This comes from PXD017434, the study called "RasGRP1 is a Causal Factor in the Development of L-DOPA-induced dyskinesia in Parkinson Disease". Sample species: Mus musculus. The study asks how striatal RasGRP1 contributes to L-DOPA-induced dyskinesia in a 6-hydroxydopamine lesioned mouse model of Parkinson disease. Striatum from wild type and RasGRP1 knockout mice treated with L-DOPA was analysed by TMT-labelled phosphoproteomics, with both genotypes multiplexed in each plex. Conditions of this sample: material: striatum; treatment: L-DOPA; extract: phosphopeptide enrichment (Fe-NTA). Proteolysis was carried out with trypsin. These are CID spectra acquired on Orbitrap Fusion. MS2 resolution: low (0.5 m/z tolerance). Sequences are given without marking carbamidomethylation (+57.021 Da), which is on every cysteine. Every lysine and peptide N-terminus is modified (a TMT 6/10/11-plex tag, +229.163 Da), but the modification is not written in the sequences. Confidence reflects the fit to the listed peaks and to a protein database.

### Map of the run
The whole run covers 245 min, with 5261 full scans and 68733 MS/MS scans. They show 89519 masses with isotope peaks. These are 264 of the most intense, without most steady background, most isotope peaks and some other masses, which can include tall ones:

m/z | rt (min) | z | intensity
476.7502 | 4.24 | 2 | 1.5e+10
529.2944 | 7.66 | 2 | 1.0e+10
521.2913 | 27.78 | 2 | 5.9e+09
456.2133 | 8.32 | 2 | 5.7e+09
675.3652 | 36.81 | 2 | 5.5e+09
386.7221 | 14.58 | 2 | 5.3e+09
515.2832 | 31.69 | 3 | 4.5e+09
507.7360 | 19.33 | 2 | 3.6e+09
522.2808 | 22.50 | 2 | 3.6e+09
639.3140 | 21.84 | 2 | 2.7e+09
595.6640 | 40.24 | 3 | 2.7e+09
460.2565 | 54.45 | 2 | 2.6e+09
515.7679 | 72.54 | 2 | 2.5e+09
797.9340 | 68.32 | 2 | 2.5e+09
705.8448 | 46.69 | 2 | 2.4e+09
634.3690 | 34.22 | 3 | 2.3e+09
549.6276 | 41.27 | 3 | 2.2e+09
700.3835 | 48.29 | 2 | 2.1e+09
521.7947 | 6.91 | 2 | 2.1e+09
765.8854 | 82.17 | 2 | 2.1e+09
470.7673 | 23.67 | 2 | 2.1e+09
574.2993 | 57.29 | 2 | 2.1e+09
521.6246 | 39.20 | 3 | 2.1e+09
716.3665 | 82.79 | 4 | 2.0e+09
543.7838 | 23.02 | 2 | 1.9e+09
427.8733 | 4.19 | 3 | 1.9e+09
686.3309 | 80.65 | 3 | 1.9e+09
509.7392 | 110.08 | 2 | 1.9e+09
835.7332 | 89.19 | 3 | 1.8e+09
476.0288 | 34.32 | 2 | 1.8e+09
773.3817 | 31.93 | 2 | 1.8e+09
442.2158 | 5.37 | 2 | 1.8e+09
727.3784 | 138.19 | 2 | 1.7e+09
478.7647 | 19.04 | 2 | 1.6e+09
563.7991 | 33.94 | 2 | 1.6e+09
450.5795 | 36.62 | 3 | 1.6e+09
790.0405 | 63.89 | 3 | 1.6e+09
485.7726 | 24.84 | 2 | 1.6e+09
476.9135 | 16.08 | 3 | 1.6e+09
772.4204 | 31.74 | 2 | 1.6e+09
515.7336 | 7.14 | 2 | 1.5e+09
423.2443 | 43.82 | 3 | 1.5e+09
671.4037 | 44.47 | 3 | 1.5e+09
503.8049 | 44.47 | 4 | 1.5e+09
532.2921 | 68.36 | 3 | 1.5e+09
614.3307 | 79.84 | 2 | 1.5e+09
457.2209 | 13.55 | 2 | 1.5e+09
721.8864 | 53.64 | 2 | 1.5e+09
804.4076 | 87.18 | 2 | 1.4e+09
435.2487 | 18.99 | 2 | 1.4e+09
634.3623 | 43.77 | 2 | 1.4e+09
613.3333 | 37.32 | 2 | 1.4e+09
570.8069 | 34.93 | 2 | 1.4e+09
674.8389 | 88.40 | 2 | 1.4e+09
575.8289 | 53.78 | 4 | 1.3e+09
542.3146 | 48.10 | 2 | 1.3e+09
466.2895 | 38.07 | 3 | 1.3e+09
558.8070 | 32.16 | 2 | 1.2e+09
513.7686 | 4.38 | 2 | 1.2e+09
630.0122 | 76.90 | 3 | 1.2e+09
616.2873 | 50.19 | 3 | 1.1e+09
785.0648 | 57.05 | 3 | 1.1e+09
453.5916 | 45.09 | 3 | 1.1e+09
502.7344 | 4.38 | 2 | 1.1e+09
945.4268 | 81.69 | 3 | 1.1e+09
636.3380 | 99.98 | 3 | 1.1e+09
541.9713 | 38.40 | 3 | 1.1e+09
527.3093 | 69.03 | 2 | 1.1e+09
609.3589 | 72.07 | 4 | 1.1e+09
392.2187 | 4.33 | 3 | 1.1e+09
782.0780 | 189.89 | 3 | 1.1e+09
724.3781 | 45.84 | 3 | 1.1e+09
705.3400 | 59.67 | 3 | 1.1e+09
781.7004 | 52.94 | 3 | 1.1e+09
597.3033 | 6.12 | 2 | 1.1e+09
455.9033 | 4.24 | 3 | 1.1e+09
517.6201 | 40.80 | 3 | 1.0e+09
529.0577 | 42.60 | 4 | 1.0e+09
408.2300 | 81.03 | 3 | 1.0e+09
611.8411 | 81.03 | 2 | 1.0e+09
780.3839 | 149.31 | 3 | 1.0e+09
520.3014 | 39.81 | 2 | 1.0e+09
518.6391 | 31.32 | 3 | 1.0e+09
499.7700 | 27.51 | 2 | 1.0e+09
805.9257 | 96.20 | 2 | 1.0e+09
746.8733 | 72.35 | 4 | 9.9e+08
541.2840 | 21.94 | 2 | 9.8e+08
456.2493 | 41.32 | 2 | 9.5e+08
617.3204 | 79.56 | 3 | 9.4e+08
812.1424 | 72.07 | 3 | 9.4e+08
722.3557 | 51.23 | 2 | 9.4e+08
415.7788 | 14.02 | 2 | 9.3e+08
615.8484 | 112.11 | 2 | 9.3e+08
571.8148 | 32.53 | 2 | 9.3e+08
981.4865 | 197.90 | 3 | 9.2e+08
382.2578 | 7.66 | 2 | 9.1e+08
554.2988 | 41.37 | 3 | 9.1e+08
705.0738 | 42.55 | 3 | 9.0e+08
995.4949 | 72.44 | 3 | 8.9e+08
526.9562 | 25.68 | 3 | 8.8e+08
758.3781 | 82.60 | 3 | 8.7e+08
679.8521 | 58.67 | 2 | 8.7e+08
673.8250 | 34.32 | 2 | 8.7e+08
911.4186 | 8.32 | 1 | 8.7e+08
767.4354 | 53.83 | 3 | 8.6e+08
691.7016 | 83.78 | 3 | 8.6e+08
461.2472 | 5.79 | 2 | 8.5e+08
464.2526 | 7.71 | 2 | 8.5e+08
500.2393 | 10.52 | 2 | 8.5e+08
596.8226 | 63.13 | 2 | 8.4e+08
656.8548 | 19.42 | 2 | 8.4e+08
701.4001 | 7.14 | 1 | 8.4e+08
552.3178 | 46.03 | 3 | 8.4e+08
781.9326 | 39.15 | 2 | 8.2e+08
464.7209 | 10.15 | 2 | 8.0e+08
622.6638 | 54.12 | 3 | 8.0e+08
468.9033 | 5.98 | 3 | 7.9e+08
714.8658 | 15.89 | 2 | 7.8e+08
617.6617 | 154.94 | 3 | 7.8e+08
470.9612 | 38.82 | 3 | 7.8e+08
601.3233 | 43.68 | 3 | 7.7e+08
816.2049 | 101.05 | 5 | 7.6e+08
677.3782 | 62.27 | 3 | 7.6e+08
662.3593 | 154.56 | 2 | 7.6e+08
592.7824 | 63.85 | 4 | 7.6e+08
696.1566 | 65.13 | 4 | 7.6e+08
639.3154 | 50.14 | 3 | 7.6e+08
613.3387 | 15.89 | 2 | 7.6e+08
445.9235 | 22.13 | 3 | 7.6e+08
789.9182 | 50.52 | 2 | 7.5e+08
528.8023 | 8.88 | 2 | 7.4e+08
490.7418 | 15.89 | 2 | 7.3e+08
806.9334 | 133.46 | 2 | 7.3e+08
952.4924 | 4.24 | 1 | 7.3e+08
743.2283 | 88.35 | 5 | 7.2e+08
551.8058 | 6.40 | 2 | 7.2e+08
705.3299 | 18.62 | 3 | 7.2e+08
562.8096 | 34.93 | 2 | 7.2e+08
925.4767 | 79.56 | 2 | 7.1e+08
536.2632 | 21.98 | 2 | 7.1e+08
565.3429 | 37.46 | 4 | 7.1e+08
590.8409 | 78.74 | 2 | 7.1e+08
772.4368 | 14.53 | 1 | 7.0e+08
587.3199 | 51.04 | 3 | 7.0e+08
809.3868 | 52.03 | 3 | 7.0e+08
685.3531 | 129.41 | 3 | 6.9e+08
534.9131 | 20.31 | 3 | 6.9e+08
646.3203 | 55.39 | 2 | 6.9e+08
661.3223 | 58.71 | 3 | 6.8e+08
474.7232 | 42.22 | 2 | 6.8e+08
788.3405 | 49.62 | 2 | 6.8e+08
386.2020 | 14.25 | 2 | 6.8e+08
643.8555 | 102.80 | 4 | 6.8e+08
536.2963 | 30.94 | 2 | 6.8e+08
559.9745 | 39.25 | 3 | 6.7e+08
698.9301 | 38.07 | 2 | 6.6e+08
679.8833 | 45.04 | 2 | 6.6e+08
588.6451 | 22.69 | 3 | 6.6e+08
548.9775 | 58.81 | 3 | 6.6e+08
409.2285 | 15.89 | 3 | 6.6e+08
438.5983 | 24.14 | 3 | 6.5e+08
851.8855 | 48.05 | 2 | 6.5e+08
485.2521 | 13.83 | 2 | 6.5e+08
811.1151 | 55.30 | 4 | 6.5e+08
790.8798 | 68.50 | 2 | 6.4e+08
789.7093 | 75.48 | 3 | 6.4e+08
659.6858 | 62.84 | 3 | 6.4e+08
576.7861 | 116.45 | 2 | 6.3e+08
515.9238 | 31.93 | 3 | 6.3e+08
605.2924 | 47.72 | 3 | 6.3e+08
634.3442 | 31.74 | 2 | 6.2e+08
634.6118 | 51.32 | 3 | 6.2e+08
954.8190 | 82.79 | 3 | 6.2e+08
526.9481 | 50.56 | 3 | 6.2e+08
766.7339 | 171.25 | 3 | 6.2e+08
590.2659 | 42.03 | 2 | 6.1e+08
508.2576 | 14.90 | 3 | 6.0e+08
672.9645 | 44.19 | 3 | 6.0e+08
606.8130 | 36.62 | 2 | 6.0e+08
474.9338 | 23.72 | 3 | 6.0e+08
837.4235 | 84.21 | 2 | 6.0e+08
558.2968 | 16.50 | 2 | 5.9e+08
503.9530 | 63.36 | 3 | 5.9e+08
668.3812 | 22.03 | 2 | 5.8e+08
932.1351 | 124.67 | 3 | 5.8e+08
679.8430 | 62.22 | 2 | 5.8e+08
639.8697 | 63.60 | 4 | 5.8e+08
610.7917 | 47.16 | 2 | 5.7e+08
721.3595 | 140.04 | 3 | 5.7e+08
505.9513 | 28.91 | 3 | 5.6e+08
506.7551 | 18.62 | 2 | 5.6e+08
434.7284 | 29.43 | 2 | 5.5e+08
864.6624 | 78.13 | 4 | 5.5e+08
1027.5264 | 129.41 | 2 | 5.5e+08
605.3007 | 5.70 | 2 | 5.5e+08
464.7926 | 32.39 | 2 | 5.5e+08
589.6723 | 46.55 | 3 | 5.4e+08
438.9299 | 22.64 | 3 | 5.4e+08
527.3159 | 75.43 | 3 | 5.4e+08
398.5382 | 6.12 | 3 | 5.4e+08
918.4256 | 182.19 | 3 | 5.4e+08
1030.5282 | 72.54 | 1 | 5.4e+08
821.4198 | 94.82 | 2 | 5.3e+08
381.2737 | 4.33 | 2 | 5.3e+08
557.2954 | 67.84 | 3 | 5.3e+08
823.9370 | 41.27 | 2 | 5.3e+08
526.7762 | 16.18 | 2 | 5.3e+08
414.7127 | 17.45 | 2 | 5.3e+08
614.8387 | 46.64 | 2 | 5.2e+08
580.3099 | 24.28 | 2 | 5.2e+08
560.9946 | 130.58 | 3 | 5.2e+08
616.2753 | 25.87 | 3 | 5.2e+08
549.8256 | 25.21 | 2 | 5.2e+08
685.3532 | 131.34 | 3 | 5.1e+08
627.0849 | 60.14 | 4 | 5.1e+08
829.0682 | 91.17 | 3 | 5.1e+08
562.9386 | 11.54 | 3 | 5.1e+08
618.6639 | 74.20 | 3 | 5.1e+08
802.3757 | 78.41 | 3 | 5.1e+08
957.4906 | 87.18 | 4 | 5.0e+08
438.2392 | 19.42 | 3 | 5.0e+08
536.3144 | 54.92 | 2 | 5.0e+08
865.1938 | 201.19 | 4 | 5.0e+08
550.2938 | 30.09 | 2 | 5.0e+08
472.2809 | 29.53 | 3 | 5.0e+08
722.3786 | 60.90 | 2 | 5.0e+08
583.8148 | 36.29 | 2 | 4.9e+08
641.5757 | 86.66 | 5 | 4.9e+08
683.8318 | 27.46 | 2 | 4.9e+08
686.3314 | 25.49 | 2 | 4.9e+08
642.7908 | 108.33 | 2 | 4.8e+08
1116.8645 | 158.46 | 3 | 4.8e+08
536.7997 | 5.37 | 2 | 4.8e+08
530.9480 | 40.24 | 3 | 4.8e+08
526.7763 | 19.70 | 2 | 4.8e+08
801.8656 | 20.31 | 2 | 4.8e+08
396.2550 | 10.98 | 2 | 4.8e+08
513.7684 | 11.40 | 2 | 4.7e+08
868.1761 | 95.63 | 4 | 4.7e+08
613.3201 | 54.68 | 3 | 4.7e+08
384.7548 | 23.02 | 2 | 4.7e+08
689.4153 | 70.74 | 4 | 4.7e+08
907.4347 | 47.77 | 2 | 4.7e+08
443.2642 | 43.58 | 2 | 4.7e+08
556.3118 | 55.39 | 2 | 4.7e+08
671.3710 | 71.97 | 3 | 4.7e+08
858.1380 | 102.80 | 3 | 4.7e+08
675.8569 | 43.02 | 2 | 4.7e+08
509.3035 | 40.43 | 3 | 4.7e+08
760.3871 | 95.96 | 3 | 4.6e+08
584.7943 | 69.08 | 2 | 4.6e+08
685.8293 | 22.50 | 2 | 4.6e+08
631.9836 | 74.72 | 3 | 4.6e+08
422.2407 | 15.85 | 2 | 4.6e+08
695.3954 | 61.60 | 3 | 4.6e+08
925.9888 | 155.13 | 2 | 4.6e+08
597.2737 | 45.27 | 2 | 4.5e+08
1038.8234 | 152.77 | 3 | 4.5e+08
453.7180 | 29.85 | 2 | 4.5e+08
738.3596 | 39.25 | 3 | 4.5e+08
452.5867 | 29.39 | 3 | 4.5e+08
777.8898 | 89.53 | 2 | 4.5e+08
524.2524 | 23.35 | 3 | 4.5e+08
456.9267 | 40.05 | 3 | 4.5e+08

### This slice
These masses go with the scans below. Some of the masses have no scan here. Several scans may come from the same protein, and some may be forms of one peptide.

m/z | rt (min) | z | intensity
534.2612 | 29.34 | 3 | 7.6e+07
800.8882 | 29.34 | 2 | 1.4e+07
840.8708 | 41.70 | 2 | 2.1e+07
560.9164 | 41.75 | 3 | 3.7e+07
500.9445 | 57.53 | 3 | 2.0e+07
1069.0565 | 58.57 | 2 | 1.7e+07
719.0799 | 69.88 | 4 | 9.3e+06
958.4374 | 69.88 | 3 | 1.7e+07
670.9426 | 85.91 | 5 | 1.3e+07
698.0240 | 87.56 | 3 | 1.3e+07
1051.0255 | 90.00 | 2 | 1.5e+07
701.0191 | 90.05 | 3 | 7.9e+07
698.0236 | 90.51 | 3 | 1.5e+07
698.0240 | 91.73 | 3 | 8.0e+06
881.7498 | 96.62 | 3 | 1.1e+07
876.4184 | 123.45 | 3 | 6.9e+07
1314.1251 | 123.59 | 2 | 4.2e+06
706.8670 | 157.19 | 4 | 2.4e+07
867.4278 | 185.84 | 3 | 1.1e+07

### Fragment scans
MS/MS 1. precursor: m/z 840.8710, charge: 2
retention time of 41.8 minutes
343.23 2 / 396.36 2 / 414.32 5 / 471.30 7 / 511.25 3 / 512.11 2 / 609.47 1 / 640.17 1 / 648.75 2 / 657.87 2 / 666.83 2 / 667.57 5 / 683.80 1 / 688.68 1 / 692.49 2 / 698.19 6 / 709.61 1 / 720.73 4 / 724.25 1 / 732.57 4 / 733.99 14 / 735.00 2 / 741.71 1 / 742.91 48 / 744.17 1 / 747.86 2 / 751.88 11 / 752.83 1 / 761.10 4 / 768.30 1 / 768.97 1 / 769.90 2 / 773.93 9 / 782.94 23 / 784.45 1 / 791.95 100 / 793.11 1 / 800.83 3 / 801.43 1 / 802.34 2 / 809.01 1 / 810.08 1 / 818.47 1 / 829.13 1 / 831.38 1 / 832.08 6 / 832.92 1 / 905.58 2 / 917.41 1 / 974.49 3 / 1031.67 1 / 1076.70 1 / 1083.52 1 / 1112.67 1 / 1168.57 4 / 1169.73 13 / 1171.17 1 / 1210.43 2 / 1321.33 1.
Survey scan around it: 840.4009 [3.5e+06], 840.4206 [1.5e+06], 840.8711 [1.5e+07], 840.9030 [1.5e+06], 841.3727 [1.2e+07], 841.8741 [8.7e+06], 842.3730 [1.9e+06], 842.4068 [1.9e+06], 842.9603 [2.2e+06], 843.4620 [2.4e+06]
Peaks accounted for:
  1210.43 y10
  343.23 b1
  471.30 b2
  667.57 b4
  511.25 y5-98
  974.49 b7-98
  1031.67 b8-98
  732.57 b11-98^2
  791.95 p-98^2
  832.08 p-18^2
First choice: IQPVTHS(+79.97)GQHS(+79.97)T (70%) or IQPVTHS(+79.97)GQHST(+79.97) (20%)
The site of the modification is ambiguous.
From: D(1A) dopamine receptor (Drd1, Q61616)

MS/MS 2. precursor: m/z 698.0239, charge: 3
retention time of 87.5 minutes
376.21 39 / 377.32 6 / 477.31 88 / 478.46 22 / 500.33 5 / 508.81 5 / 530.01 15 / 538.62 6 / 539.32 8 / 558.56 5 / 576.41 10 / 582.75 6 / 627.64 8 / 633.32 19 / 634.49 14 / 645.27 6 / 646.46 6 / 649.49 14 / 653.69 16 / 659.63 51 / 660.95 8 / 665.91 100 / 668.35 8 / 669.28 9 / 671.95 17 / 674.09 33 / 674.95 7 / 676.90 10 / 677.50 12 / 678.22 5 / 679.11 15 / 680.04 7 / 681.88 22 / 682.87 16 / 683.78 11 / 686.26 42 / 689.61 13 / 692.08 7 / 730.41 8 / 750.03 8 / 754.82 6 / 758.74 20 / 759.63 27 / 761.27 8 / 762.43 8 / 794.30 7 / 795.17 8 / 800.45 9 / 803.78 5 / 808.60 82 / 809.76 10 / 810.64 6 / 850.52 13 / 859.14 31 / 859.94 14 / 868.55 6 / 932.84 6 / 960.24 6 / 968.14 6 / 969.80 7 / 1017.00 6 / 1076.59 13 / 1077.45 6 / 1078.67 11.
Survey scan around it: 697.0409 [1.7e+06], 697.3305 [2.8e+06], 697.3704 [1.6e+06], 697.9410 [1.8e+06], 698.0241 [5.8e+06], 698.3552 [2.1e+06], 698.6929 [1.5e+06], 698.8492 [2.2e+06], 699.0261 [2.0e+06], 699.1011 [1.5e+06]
Peaks accounted for:
  376.21 y1
  477.31 y2
  576.41 y3
  633.32 y4
  1076.59 b9
  730.41 b12^2
  758.74 b13^2
  808.60 b14^2
  859.14 b15^2
  530.01 b9-18^2
  750.03 b13-18^2
  759.63 b14-98^2 or y12^2
  377.32 y1 13C
  478.46 y2 13C
  1077.45 b9 13C
First choice: SLSGSTNTVSS(+79.97)EGVTK (55%) or SLSGSTNTVS(+79.97)SEGVTK (35%)
The site of the modification is ambiguous.
From: Syntaxin-binding protein 5-like (Stxbp5l, Q5DQR4)

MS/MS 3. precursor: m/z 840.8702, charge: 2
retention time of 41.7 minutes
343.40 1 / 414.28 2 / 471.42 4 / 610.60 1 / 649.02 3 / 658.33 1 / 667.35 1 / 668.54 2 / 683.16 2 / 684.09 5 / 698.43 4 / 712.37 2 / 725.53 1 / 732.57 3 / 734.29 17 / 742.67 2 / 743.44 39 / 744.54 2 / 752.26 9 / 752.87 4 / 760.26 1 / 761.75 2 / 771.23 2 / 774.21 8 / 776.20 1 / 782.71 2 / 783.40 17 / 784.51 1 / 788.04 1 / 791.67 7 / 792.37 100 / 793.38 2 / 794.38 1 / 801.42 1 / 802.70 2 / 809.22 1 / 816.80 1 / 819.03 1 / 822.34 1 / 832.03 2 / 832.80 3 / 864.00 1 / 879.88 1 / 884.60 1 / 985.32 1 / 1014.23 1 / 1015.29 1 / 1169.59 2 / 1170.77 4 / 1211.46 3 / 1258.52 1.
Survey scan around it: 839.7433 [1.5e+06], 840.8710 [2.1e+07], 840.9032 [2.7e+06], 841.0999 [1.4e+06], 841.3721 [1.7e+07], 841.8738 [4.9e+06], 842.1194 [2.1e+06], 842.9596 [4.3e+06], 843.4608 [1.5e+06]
Peaks accounted for:
  471.42 b2
  649.02 b10-98^2
  732.57 b11-98^2
  792.37 p-98^2
First choice: IQPVTHS(+79.97)GQHS(+79.97)T (45%) or IQPVT(+79.97)HSGQHS(+79.97)T (40%)
The site of the modification is ambiguous.
From: D(1A) dopamine receptor (Drd1, Q61616), if the peptide is right

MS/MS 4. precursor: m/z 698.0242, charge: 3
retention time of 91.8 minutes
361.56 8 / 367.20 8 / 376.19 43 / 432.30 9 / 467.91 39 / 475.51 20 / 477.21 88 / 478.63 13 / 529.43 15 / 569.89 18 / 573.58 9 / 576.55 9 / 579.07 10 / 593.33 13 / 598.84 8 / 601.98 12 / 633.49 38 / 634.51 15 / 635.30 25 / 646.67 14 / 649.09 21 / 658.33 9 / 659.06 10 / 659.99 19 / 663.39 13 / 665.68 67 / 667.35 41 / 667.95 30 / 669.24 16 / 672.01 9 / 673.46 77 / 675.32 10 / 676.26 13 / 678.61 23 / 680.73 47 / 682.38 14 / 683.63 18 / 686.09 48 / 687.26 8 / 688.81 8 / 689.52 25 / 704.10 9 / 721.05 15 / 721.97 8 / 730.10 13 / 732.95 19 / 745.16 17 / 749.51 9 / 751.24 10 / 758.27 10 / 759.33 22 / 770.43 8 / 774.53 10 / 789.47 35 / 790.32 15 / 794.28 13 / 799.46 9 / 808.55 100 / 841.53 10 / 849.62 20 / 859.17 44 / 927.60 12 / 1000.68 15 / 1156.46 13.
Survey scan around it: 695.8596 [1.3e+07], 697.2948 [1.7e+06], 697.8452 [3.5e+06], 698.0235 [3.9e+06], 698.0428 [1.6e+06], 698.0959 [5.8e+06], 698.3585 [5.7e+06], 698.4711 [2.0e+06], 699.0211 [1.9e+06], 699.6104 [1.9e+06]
Peaks accounted for:
  376.19 y1
  477.21 y2
  576.55 y3
  633.49 y4
  849.62 y6
  676.26 y11^2
  529.43 b8^2
  1156.46 b9
  808.55 b14^2
  859.17 b15^2
  573.58 b10-98^2
  759.33 b14-98^2 or b13^2
  665.68 p-98^3
  634.51 y4 13C
First choice: SLS(+79.97)GSTNTVSSEGVTK (35%) or SLSGS(+79.97)TNTVSSEGVTK (30%) or S(+79.97)LSGSTNTVSSEGVTK (15%) or SLSGST(+79.97)NTVSSEGVTK (10%)
The site of the modification is ambiguous.
From: Syntaxin-binding protein 5-like (Stxbp5l, Q5DQR4)

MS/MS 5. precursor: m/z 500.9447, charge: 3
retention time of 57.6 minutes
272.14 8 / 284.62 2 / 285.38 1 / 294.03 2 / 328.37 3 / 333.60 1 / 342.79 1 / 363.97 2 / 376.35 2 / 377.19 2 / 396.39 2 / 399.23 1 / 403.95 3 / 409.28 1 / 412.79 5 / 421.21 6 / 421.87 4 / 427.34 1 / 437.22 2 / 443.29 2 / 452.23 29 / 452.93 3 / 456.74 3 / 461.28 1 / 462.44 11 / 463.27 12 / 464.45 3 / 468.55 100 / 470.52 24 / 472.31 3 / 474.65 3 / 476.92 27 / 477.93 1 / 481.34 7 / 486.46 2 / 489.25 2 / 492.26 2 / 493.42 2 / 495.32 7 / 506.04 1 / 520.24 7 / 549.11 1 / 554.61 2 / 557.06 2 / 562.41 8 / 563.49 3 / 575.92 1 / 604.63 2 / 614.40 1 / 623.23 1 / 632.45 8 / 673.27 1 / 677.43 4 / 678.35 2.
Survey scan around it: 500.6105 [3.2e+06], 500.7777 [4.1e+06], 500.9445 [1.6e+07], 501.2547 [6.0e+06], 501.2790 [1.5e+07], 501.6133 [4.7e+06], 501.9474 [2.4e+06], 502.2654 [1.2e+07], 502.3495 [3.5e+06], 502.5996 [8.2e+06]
Peaks accounted for:
  376.35 y1
  463.27 y2
  562.41 y3
  677.43 y4
  412.79 b5^2
  470.52 b6^2
  452.93 y7-98^2
  481.34 b2-18
  328.37 b4-98^2
  363.97 b5-98^2
  421.21 b6-98^2
  468.55 p-98^3
  464.45 y2 13C
  678.35 y4 13C
First choice: RLS(+79.97)SADVSK (70%) or RLSS(+79.97)ADVSK (25%)
The site of the modification is ambiguous.
From: Syntaxin-binding protein 5-like (Stxbp5l, Q5DQR4)

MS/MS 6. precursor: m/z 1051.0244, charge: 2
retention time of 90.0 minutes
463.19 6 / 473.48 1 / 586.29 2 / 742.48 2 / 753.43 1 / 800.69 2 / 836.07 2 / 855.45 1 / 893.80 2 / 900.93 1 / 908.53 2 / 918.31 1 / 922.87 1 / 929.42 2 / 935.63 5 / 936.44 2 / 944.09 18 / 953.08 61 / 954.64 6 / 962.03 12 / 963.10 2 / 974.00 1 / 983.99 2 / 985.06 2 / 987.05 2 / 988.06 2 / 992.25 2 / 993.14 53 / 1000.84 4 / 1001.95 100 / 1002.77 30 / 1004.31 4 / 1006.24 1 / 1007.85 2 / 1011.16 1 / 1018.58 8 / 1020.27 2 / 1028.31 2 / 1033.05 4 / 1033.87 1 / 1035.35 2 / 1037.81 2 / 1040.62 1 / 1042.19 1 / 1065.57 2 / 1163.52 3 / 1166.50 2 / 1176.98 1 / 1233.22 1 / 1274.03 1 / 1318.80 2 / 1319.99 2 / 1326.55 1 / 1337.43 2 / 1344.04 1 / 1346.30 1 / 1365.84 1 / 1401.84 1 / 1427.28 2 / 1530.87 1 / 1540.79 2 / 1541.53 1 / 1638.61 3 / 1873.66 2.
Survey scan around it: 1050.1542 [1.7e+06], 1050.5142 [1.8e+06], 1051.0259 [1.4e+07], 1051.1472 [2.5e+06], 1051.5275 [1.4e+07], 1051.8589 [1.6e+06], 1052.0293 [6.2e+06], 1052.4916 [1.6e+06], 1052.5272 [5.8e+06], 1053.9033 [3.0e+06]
Peaks accounted for:
  463.19 y2
  935.63 y4
  1163.52 y6
  1638.61 b10
  586.29 b4-98
  953.08 b7-98
  1001.95 p-98^2
  936.44 y4 13C
First choice: SSS(+79.97)IS(+79.97)SIDKDSK (30%) or SSS(+79.97)ISS(+79.97)IDKDSK (20%) or S(+79.97)SSIS(+79.97)SIDKDSK (15%) or S(+79.97)SSISS(+79.97)IDKDSK (10%)
The site of the modification is ambiguous.
From: Syntaxin-binding protein 5-like (Stxbp5l, Q5DQR4), if the peptide is right

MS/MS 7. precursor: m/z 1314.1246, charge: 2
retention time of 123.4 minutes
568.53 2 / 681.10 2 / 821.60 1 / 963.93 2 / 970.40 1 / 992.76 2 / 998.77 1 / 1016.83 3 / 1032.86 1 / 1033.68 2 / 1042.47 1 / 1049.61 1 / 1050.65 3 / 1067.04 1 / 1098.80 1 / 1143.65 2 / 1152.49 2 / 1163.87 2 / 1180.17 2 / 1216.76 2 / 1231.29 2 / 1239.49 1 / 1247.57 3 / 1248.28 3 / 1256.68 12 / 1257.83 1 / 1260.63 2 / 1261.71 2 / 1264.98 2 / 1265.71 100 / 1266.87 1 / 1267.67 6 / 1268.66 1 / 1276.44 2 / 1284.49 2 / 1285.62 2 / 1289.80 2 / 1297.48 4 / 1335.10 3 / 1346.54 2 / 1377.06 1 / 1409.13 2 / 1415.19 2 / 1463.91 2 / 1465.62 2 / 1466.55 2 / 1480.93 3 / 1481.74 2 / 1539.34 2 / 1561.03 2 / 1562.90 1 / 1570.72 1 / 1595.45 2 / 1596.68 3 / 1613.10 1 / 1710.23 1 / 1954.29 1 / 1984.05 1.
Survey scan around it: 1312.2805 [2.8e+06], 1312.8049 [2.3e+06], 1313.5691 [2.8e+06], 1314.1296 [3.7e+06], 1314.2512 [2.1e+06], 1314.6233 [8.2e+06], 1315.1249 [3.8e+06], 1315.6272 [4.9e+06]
Peaks accounted for:
  1595.45 y12
  1180.17 b9-98
  1033.68 b17-98^2
First choice: SHNAS(+79.97)IIDMGEESENQLSK (60%) or S(+79.97)HNASIIDMGEESENQLSK (25%)
The site of the modification is ambiguous.
From: Calcium-dependent secretion activator 1 (Cadps, Q80TJ1)

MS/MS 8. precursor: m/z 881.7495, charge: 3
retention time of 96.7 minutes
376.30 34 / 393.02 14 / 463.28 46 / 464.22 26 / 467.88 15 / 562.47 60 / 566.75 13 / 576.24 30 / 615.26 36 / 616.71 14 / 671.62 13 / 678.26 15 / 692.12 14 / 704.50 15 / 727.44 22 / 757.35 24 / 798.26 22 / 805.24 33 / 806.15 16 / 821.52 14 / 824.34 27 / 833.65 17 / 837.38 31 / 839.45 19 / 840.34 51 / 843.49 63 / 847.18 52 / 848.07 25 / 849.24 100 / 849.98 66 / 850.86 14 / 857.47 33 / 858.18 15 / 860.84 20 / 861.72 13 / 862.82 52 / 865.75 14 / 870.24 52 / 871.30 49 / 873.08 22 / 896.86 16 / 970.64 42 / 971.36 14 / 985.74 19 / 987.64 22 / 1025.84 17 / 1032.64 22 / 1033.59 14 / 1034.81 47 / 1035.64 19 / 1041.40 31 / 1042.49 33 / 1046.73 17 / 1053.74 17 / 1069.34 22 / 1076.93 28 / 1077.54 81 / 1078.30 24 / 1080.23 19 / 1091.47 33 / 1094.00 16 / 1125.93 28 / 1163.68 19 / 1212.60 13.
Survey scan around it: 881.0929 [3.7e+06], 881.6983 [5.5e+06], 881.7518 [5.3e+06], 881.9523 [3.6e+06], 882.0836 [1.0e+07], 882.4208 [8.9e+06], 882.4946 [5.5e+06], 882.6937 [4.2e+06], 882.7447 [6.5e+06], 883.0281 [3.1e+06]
Peaks accounted for:
  376.30 y1
  463.28 y2
  576.24 y3
  704.50 y4
  1163.68 y8
  862.82 y13^2
  1032.64 b7
  805.24 b12^2
  970.64 b15^2
  1091.47 b17^2
  1046.73 y17-98^2
  821.52 b6-98
  467.88 b7-98^2
  692.12 b11-98^2
  985.74 b16-98^2
  1034.81 b16^2 or y7
  849.24 p-98^3
  1033.59 b7 13C
First choice: SHNAS(+79.97)IIDM(+15.99)GEESENQLSK (75%) or SHNASIIDM(+15.99)GEES(+79.97)ENQLSK (15%) or S(+79.97)HNASIIDM(+15.99)GEESENQLSK (10%)
The site of the modification is ambiguous.
From: Calcium-dependent secretion activator 1 (Cadps, Q80TJ1)

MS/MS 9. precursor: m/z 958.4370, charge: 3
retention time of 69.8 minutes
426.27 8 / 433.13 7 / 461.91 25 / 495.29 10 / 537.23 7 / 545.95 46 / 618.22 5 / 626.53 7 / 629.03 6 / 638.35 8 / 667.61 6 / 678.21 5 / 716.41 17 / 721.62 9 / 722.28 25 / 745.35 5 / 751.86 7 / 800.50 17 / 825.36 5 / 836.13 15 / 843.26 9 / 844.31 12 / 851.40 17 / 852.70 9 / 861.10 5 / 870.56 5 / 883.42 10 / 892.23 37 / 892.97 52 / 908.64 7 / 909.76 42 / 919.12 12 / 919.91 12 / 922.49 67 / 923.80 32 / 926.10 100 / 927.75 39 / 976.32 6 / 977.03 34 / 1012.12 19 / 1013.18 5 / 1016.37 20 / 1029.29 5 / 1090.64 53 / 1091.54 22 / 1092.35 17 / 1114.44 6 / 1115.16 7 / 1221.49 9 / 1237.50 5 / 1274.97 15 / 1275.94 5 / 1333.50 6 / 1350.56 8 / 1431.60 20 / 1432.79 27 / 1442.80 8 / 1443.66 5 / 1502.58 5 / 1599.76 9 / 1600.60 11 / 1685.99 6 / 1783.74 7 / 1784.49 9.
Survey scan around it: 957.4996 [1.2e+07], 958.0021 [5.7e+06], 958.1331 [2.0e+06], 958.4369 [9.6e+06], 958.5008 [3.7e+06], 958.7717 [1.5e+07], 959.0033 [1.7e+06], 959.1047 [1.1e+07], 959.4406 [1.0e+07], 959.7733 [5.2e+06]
Peaks accounted for:
  433.13 y3
  843.26 y6
  1029.29 y8
  1431.60 y12
  716.41 y12^2
  1502.58 y13
  1599.76 y14
  800.50 y14^2
  1783.74 y16
  892.23 y16^2
  976.32 y18^2
  1012.12 y19^2
  495.29 b3
  851.40 b7
  426.27 b7^2
  922.49 b8
  461.91 b8^2
  1090.64 b10
  545.95 b10^2
  1442.80 b14
  722.28 b14^2
  836.13 b16^2
  1016.37 b20^2
  1221.49 b23^2
  1350.56 b25^2
  745.35 y6-98
  825.36 y6-18
  1333.50 y12-98
  883.42 y16-18^2
  919.12 y17-18^2
  870.56 b17-18^2
  1114.44 b22-98^2
  844.31 y15^2 or y7-98
  927.75 y17^2 or y18-98^2
  926.10 p-98^3
  1091.54 b10 13C
  1443.66 b14 13C
First choice: GHAPSTAAPAPSPAPMSSSVQS(+79.97)DEER (70%) or GHAPSTAAPAPSPAPMS(+79.97)SSVQSDEER (15%) or GHAPSTAAPAPSPAPMSSS(+79.97)VQSDEER (10%)
The site of the modification is ambiguous.
From: Transmembrane protein 163 (Tmem163, Q8C996)

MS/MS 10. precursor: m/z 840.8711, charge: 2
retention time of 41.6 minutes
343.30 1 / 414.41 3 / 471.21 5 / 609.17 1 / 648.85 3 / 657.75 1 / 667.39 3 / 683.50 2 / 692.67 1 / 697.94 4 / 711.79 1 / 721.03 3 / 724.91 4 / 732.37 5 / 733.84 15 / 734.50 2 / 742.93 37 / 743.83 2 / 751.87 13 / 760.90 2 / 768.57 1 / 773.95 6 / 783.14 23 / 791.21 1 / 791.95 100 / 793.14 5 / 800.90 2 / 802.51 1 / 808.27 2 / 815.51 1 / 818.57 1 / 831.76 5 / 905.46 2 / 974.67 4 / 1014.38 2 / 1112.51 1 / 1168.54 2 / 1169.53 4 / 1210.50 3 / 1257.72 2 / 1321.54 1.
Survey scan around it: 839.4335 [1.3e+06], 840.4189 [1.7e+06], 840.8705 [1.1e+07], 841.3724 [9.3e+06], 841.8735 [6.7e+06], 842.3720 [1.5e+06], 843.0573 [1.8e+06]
Peaks accounted for:
  609.17 y5
  1014.38 y8
  1210.50 y10
  471.21 b2
  667.39 b4
  905.46 b6
  697.94 b10^2
  974.67 b7-98
  648.85 b10-98^2
  732.37 b11-98^2
  791.95 p-98^2
  831.76 p-18^2
First choice: IQPVTHS(+79.97)GQHS(+79.97)T (95%)
From: D(1A) dopamine receptor (Drd1, Q61616)

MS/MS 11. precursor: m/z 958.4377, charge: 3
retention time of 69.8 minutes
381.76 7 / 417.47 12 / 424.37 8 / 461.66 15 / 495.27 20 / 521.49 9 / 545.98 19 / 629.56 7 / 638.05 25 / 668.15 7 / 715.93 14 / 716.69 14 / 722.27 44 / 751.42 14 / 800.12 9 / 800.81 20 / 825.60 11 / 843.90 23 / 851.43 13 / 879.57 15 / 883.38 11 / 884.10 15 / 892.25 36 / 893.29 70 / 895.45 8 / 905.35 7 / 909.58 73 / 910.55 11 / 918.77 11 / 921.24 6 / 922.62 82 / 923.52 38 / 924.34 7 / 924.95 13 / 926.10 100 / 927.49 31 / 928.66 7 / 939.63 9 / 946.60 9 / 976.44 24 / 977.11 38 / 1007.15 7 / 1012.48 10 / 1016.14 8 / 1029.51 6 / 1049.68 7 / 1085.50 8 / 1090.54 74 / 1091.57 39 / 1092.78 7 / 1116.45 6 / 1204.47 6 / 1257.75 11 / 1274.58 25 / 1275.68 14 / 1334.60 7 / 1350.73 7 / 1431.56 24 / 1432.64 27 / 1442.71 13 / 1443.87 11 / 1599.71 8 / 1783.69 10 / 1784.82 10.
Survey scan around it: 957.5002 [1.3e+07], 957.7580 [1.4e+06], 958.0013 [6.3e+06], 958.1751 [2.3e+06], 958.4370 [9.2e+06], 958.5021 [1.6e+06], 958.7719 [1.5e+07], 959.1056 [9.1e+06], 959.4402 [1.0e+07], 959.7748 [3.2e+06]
Peaks accounted for:
  1029.51 y8
  1116.45 y9
  1334.60 y11
  1431.56 y12
  1599.71 y14
  800.81 y14^2
  843.90 y15^2
  1783.69 y16
  892.25 y16^2
  976.44 y18^2
  424.37 b2
  495.27 b3
  851.43 b7
  922.62 b8
  461.66 b8^2
  1090.54 b10
  545.98 b10^2
  1274.58 b12
  638.05 b12^2
  1442.71 b14
  722.27 b14^2
  879.57 b17^2
  1016.14 b20^2
  751.42 y14-98^2
  883.38 y16-18^2
  927.49 y18-98^2
  1007.15 b20-18^2
  926.10 p-98^3
  923.52 b8 13C
  1091.57 b10 13C
  1275.68 b12 13C
  1443.87 b14 13C
  1784.82 y16 13C
First choice: GHAPSTAAPAPSPAPMSSSVQS(+79.97)DEER (85%) or GHAPSTAAPAPSPAPMSSS(+79.97)VQSDEER (10%)
The site of the modification is ambiguous.
From: Transmembrane protein 163 (Tmem163, Q8C996)

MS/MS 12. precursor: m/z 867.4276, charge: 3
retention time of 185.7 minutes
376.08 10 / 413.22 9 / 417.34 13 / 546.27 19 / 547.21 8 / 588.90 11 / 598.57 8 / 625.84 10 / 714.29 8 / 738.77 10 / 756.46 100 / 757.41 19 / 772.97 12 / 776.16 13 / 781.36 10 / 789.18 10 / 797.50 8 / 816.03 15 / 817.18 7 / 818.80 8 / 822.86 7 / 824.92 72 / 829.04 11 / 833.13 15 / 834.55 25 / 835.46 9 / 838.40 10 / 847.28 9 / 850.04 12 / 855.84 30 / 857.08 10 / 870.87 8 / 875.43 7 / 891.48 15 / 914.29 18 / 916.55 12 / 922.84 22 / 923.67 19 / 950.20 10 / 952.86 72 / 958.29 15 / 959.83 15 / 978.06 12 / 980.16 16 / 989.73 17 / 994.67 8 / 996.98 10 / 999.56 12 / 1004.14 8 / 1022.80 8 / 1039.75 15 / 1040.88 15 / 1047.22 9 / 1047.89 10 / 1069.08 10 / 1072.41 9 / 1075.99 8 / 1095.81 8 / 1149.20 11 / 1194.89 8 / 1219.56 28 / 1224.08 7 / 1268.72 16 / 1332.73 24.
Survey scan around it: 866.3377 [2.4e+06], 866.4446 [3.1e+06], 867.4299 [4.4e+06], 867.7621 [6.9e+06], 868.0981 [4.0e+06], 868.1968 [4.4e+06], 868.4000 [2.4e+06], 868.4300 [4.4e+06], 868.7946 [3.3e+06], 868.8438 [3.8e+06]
Peaks accounted for:
  417.34 y3
  546.27 y4
  756.46 y6
  952.86 y8
  1039.75 y9
  1268.72 y11
  989.73 b6
  1219.56 b8
  1332.73 b9
  781.36 b11^2
  824.92 b12^2
  1149.20 b18^2
  797.50 y14-18^2
  891.48 b6-98
  776.16 b12-98^2
  816.03 b12-18^2
  922.84 b15-98^2 or b14^2
  547.21 y4 13C
  757.41 y6 13C
First choice: TS(+79.97)YQSLTELNDSPVPLELER (40%) or TSY(+79.97)QSLTELNDSPVPLELER (25%) or TSYQS(+79.97)LTELNDSPVPLELER (20%) or T(+79.97)SYQSLTELNDSPVPLELER (10%)
The site of the modification is ambiguous.
From: Syntaxin-binding protein 5-like (Stxbp5l, Q5DQR4)

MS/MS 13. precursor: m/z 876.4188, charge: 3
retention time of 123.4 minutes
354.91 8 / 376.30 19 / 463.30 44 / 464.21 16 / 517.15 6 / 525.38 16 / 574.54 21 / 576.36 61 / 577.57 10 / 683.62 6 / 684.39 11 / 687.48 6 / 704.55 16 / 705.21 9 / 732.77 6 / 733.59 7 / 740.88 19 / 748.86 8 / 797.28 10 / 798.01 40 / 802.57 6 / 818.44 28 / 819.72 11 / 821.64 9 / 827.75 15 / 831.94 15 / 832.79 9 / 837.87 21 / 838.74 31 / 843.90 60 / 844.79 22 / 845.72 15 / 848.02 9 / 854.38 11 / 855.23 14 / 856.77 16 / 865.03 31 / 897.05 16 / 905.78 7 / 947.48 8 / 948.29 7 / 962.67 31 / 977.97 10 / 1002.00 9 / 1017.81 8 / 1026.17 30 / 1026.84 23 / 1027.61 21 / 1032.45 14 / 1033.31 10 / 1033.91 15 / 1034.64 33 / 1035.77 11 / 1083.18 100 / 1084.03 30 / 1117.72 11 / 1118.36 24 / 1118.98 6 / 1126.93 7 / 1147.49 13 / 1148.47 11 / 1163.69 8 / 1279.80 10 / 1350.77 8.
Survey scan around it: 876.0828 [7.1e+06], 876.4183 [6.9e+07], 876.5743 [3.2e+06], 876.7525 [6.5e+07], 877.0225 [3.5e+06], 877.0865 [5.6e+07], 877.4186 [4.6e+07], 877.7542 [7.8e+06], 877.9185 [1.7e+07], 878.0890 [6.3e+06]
Peaks accounted for:
  376.30 y1
  463.30 y2
  576.36 y3
  704.55 y4
  818.44 y5
  947.48 y6
  1034.64 y7
  1163.69 y8
  740.88 y11^2
  855.23 y13^2
  1032.45 b7
  517.15 b7^2
  1147.49 b8
  574.54 b8^2
  732.77 b11^2
  797.28 b12^2
  905.78 b14^2
  962.67 b15^2
  1026.17 b16^2
  1083.18 b17^2
  1126.93 b18^2
  687.48 y4-17
  354.91 b5-98^2
  525.38 b8-98^2
  683.62 b11-98^2
  831.94 b13-18^2
  856.77 b14-98^2
  1033.91 b17-98^2
  1117.72 b18-18^2
  843.90 p-98^3
  464.21 y2 13C
  1033.31 b7 13C
  1035.77 y7 13C
  1148.47 b8 13C
First choice: SHNAS(+79.97)IIDMGEESENQLSK (80%) or S(+79.97)HNASIIDMGEESENQLSK (20%)
The site of the modification is ambiguous.
From: Calcium-dependent secretion activator 1 (Cadps, Q80TJ1)

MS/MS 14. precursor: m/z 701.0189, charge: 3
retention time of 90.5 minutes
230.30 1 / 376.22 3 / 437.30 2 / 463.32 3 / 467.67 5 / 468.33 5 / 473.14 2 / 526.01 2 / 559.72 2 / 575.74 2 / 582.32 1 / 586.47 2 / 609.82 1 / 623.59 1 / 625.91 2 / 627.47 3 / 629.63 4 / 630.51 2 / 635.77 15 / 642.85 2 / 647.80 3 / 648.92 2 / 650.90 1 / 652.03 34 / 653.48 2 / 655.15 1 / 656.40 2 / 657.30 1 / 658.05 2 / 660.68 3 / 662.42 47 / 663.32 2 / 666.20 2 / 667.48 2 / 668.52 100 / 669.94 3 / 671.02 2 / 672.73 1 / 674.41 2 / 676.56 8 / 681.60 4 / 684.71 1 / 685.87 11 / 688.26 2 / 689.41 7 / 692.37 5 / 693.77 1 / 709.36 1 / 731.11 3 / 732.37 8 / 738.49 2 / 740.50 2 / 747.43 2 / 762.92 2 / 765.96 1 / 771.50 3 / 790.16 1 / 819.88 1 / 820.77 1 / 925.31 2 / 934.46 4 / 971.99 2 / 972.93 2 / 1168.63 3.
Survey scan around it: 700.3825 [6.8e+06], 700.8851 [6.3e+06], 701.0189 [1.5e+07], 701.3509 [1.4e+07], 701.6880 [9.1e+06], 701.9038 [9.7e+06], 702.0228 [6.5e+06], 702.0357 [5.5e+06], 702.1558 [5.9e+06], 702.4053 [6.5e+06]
Peaks accounted for:
  376.22 y1
  463.32 y2
  468.33 y4^2
  625.91 y7^2
  660.68 y8-98^2
  586.47 b4-98
  668.52 p-98^3
First choice: S(+79.97)SSIS(+79.97)SIDKDSK (35%) or SS(+79.97)SIS(+79.97)SIDKDSK (25%) or S(+79.97)SSISS(+79.97)IDKDSK (15%) or SSS(+79.97)IS(+79.97)SIDKDSK (10%)
The site of the modification is ambiguous.
From: Syntaxin-binding protein 5-like (Stxbp5l, Q5DQR4), if the peptide is right

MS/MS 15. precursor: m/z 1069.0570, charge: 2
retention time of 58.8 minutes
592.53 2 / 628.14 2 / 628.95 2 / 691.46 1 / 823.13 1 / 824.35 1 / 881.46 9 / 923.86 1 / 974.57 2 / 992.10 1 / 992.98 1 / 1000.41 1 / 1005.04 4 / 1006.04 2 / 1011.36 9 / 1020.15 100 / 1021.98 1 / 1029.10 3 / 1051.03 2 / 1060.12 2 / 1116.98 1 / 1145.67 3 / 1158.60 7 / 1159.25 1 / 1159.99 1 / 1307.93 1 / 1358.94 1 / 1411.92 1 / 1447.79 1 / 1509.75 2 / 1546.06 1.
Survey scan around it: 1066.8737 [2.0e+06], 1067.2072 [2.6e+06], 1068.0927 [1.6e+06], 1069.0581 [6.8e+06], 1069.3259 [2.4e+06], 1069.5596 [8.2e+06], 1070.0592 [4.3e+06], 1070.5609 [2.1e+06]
Peaks accounted for:
  974.57 y7
  1158.60 y9
  1145.67 b10-18
  1447.79 b14-98
  1020.15 p-98^2
  1060.12 p-18^2
First choice: AGGGRPSS(+79.97)PSPSVVSEK (70%) or AGGGRPS(+79.97)SPSPSVVSEK (15%)
The site of the modification is ambiguous.
From: Calcium-dependent secretion activator 1 (Cadps, Q80TJ1)

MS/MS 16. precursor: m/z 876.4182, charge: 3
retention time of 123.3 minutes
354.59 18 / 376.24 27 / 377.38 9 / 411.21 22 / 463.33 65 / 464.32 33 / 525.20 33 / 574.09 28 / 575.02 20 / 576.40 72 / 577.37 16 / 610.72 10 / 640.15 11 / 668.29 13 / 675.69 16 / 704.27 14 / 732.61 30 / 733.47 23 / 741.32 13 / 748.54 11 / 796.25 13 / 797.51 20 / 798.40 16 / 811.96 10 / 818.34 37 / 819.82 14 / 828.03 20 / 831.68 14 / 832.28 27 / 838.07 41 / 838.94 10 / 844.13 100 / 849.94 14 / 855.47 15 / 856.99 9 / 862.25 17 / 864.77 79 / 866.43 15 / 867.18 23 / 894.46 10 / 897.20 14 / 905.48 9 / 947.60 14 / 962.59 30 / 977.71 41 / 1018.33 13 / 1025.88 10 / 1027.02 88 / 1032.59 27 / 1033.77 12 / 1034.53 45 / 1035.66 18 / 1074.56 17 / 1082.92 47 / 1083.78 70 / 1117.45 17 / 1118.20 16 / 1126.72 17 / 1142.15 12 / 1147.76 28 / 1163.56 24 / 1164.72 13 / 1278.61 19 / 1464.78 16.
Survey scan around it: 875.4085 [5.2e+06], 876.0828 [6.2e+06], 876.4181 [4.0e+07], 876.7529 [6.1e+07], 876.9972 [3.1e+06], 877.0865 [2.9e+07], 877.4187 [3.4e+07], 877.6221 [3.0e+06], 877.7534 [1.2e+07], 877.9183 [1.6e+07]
Peaks accounted for:
  376.24 y1
  463.33 y2
  576.40 y3
  818.34 y5
  947.60 y6
  1034.53 y7
  1163.56 y8
  741.32 y11^2
  1032.59 b7
  1278.61 b9
  668.29 b10^2
  797.51 b12^2
  905.48 b14^2
  962.59 b15^2
  1082.92 b17^2
  1126.72 b18^2
  354.59 b5-98^2
  411.21 b6-98^2
  525.20 b8-98^2
  748.54 b12-98^2
  977.71 b16-98^2
  1117.45 b18-18^2
  844.13 p-98^3
  377.38 y1 13C
  577.37 y3 13C
  1033.77 b7 13C
  1035.66 y7 13C
  1164.72 y8 13C
First choice: SHNAS(+79.97)IIDMGEESENQLSK (80%) or S(+79.97)HNASIIDMGEESENQLSK (15%)
The site of the modification is ambiguous.
From: Calcium-dependent secretion activator 1 (Cadps, Q80TJ1)

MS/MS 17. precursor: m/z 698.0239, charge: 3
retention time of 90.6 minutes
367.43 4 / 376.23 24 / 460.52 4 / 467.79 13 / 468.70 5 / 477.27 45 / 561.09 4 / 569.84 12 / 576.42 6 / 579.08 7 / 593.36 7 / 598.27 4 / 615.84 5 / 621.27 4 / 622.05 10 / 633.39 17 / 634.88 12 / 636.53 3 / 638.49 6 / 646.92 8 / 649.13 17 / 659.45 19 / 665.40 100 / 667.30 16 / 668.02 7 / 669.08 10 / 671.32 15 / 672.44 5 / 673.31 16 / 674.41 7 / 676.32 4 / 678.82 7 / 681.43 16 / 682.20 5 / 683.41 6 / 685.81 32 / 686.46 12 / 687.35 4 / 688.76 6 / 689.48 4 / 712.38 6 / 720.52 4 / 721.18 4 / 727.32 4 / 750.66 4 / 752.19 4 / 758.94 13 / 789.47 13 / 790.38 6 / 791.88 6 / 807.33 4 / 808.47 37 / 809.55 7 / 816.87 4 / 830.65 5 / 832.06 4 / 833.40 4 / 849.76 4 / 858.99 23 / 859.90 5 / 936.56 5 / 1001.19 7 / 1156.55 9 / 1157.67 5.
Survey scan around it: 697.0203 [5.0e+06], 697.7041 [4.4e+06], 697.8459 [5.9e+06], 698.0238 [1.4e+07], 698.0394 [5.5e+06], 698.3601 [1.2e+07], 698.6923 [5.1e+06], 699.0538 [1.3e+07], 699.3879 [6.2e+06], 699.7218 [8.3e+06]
Peaks accounted for:
  376.23 y1
  477.27 y2
  576.42 y3
  633.39 y4
  936.56 y7
  676.32 y11^2
  832.06 y14^2
  1156.55 b9
  758.94 b13^2
  808.47 b14^2
  858.99 b15^2
  667.30 y11-18^2
  569.84 b9-18^2
  681.43 b12-98^2
  665.40 p-98^3
  1157.67 b9 13C
First choice: SLSGS(+79.97)TNTVSSEGVTK (35%) or SLS(+79.97)GSTNTVSSEGVTK (20%) or SLSGSTNT(+79.97)VSSEGVTK (15%) or SLSGST(+79.97)NTVSSEGVTK (15%)
The site of the modification is ambiguous.
From: Syntaxin-binding protein 5-like (Stxbp5l, Q5DQR4)

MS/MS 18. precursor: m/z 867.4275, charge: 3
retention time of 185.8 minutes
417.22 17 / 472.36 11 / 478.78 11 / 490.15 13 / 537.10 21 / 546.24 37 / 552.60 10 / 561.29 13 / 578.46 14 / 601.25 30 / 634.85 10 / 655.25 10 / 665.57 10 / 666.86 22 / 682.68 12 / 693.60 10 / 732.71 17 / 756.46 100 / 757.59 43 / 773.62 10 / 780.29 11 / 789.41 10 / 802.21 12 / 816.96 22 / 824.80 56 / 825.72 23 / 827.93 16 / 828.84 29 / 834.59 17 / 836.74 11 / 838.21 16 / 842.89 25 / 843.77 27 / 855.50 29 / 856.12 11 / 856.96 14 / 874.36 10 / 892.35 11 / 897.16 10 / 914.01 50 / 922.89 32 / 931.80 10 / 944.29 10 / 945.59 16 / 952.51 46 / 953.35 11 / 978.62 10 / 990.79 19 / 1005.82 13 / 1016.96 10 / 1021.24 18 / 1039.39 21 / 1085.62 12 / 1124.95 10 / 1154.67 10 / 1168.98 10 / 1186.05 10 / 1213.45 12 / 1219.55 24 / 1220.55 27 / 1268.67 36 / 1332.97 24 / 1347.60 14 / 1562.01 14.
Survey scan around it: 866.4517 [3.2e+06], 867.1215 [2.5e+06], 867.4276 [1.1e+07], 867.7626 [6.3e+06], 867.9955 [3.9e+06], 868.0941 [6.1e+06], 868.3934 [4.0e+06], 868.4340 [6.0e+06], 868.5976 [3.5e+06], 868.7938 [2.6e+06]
Peaks accounted for:
  417.22 y3
  546.24 y4
  756.46 y6
  855.50 y7
  952.51 y8
  1154.67 y10
  1268.67 y11
  634.85 y11^2
  789.41 b4
  1219.55 b8
  824.80 b12^2
  922.89 b14^2
  914.01 b14-18^2
  757.59 y6 13C
  953.35 y8 13C
First choice: TS(+79.97)YQSLTELNDSPVPLELER (40%) or T(+79.97)SYQSLTELNDSPVPLELER (20%) or TSYQS(+79.97)LTELNDSPVPLELER (20%) or TSYQSLT(+79.97)ELNDSPVPLELER (15%)
The site of the modification is ambiguous.
From: Syntaxin-binding protein 5-like (Stxbp5l, Q5DQR4)

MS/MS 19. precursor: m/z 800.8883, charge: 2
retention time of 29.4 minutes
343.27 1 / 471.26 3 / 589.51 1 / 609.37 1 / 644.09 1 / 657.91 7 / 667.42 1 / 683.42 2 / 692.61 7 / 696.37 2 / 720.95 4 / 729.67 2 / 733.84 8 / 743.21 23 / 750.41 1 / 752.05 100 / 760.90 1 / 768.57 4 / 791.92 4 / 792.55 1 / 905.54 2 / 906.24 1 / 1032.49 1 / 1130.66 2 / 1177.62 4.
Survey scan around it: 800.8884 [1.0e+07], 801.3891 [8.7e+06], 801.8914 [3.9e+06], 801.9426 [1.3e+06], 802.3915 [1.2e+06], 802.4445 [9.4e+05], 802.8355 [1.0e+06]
Compared with scan 10, the neutral mass is about 79.97 Da lighter. Shared peaks include scan 10's b2 and b6. Moved by the same mass, divided by the ion's charge: that scan's b10^2 to 657.91.
Peaks accounted for:
  471.26 b2
  768.57 b5
  905.54 b6
  1177.62 b9
  657.91 b10^2
  692.61 b11-98^2
  752.05 p-98^2
  791.92 p-18^2
First choice: IQPVTHSGQHS(+79.97)T (95%)
From: D(1A) dopamine receptor (Drd1, Q61616)

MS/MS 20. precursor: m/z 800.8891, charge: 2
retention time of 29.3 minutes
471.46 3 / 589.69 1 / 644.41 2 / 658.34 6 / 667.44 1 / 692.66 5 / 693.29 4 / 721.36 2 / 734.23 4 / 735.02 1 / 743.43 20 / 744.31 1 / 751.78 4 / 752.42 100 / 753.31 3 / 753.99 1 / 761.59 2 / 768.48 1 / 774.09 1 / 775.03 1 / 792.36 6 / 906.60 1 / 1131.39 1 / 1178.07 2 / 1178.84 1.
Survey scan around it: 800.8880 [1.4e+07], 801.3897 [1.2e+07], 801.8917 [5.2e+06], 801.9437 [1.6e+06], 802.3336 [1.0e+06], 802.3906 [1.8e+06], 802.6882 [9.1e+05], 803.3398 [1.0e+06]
Peaks accounted for:
  471.46 b2
  692.66 b11-98^2
First choice: IQPVTHSGQHS(+79.97)T (70%) or IQPVTHS(+79.97)GQHST (10%)
The site of the modification is ambiguous.
From: D(1A) dopamine receptor (Drd1, Q61616)

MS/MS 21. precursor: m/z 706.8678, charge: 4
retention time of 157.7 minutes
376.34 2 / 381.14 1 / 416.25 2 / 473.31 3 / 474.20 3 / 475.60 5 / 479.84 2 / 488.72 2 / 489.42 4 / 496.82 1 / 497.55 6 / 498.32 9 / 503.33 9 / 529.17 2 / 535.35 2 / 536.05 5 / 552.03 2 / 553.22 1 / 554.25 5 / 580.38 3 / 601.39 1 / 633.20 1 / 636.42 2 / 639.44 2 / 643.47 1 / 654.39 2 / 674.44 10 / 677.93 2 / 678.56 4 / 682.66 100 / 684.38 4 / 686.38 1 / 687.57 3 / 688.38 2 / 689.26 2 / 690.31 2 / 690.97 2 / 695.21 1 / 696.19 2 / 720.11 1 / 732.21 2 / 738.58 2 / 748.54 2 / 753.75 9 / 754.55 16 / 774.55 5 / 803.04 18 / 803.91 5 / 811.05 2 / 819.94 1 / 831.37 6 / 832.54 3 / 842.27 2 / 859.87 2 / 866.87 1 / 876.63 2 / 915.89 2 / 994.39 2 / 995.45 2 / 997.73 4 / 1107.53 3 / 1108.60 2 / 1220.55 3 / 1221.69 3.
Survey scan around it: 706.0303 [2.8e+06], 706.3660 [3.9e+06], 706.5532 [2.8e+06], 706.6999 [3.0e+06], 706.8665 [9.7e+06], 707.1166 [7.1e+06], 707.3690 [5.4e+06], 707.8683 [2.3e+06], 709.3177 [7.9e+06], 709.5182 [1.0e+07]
Peaks accounted for:
  803.04 y12^2
  997.73 y15^2
  732.21 b4
  831.37 b5
  994.39 b6
  1107.53 b7
  1220.55 b8
  503.33 y11^3 or y12-98^3
  754.55 y11^2 or b11-18^2
  682.66 p-98^4
  832.54 b5 13C
  1108.60 b7 13C
First choice: DCNLVYLIPHAVGS(+79.97)SEDLKR (50%) or DCNLVYLIPHAVGSS(+79.97)EDLKR (45%)
The site of the modification is ambiguous.
From: D(1A) dopamine receptor (Drd1, Q61616)

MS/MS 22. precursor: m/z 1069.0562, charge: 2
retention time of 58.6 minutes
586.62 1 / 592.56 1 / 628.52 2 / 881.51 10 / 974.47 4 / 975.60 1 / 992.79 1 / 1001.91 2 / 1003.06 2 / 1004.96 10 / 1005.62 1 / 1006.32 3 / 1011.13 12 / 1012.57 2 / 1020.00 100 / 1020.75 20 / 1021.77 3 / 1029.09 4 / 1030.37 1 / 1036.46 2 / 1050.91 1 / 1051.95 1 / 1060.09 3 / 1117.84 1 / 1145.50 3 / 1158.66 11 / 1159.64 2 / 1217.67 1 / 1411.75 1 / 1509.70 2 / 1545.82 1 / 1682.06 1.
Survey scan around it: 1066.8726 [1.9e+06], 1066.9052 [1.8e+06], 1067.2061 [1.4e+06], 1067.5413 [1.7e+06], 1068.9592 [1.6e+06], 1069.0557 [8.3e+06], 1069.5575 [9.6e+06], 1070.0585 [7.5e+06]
Peaks accounted for:
  974.47 y7
  1158.66 y9
  1411.75 y12-98
  1682.06 y15-98
  1145.50 b10-18
  1020.00 p-98^2
  1060.09 p-18^2
  975.60 y7 13C
  1159.64 y9 13C
First choice: AGGGRPSS(+79.97)PSPSVVSEK (70%) or AGGGRPS(+79.97)SPSPSVVSEK (20%)
The site of the modification is ambiguous.
From: Calcium-dependent secretion activator 1 (Cadps, Q80TJ1)

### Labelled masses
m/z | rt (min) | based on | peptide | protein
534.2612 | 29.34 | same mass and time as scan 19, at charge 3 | IQPVTHSGQHS(+79.97)T | Drd1
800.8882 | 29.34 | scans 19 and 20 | IQPVTHSGQHS(+79.97)T | Drd1
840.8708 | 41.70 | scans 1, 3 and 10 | IQPVTHS(+79.97)GQHS(+79.97)T | Drd1
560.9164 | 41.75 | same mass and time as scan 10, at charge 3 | IQPVTHS(+79.97)GQHS(+79.97)T | Drd1
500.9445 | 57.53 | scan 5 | RLS(+79.97)SADVSK (site uncertain) | Stxbp5l
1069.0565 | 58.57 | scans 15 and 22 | AGGGRPSS(+79.97)PSPSVVSEK (site uncertain) | Cadps
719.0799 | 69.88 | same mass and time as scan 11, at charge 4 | GHAPSTAAPAPSPAPMSSSVQS(+79.97)DEER (site uncertain) | Tmem163
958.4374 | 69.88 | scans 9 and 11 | GHAPSTAAPAPSPAPMSSSVQS(+79.97)DEER (site uncertain) | Tmem163
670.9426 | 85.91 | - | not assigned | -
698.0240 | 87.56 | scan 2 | SLSGSTNTVSS(+79.97)EGVTK (site uncertain) | Stxbp5l
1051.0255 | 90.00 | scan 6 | SSS(+79.97)IS(+79.97)SIDKDSK (only a guess) | Stxbp5l, if the peptide is right
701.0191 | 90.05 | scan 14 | S(+79.97)SSIS(+79.97)SIDKDSK (only a guess) | Stxbp5l, if the peptide is right
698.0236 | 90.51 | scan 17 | SLSGS(+79.97)TNTVSSEGVTK (site uncertain) | Stxbp5l
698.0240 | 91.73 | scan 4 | SLS(+79.97)GSTNTVSSEGVTK (site uncertain) | Stxbp5l
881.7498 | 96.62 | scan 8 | SHNAS(+79.97)IIDM(+15.99)GEESENQLSK (site uncertain) | Cadps
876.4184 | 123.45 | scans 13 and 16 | SHNAS(+79.97)IIDMGEESENQLSK (site uncertain) | Cadps
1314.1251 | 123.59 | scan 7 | SHNAS(+79.97)IIDMGEESENQLSK (site uncertain) | Cadps
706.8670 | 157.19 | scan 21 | DCNLVYLIPHAVGS(+79.97)SEDLKR (site uncertain) | Drd1
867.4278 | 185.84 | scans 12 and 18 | TS(+79.97)YQSLTELNDSPVPLELER (site uncertain) | Stxbp5l

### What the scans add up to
- Scans 1, 10, 19, 20 and 21: 2 peptides of D(1A) dopamine receptor (Drd1, Q61616). These scans cover residues 384-403 and 435-446 of its 446 residues. Scan 3 may belong here too.
- Scans 2, 4, 5, 12, 17 and 18: 3 peptides of Syntaxin-binding protein 5-like (Stxbp5l, Q5DQR4). These scans cover residues 588-603, 723-742 and 768-776 of its 1185 residues. Scans 6 and 14 may belong here too.
- Scans 7, 8, 13, 15, 16 and 22: 2 peptides of Calcium-dependent secretion activator 1 (Cadps, Q80TJ1). These scans cover residues 82-98 and 371-389 of its 1355 residues.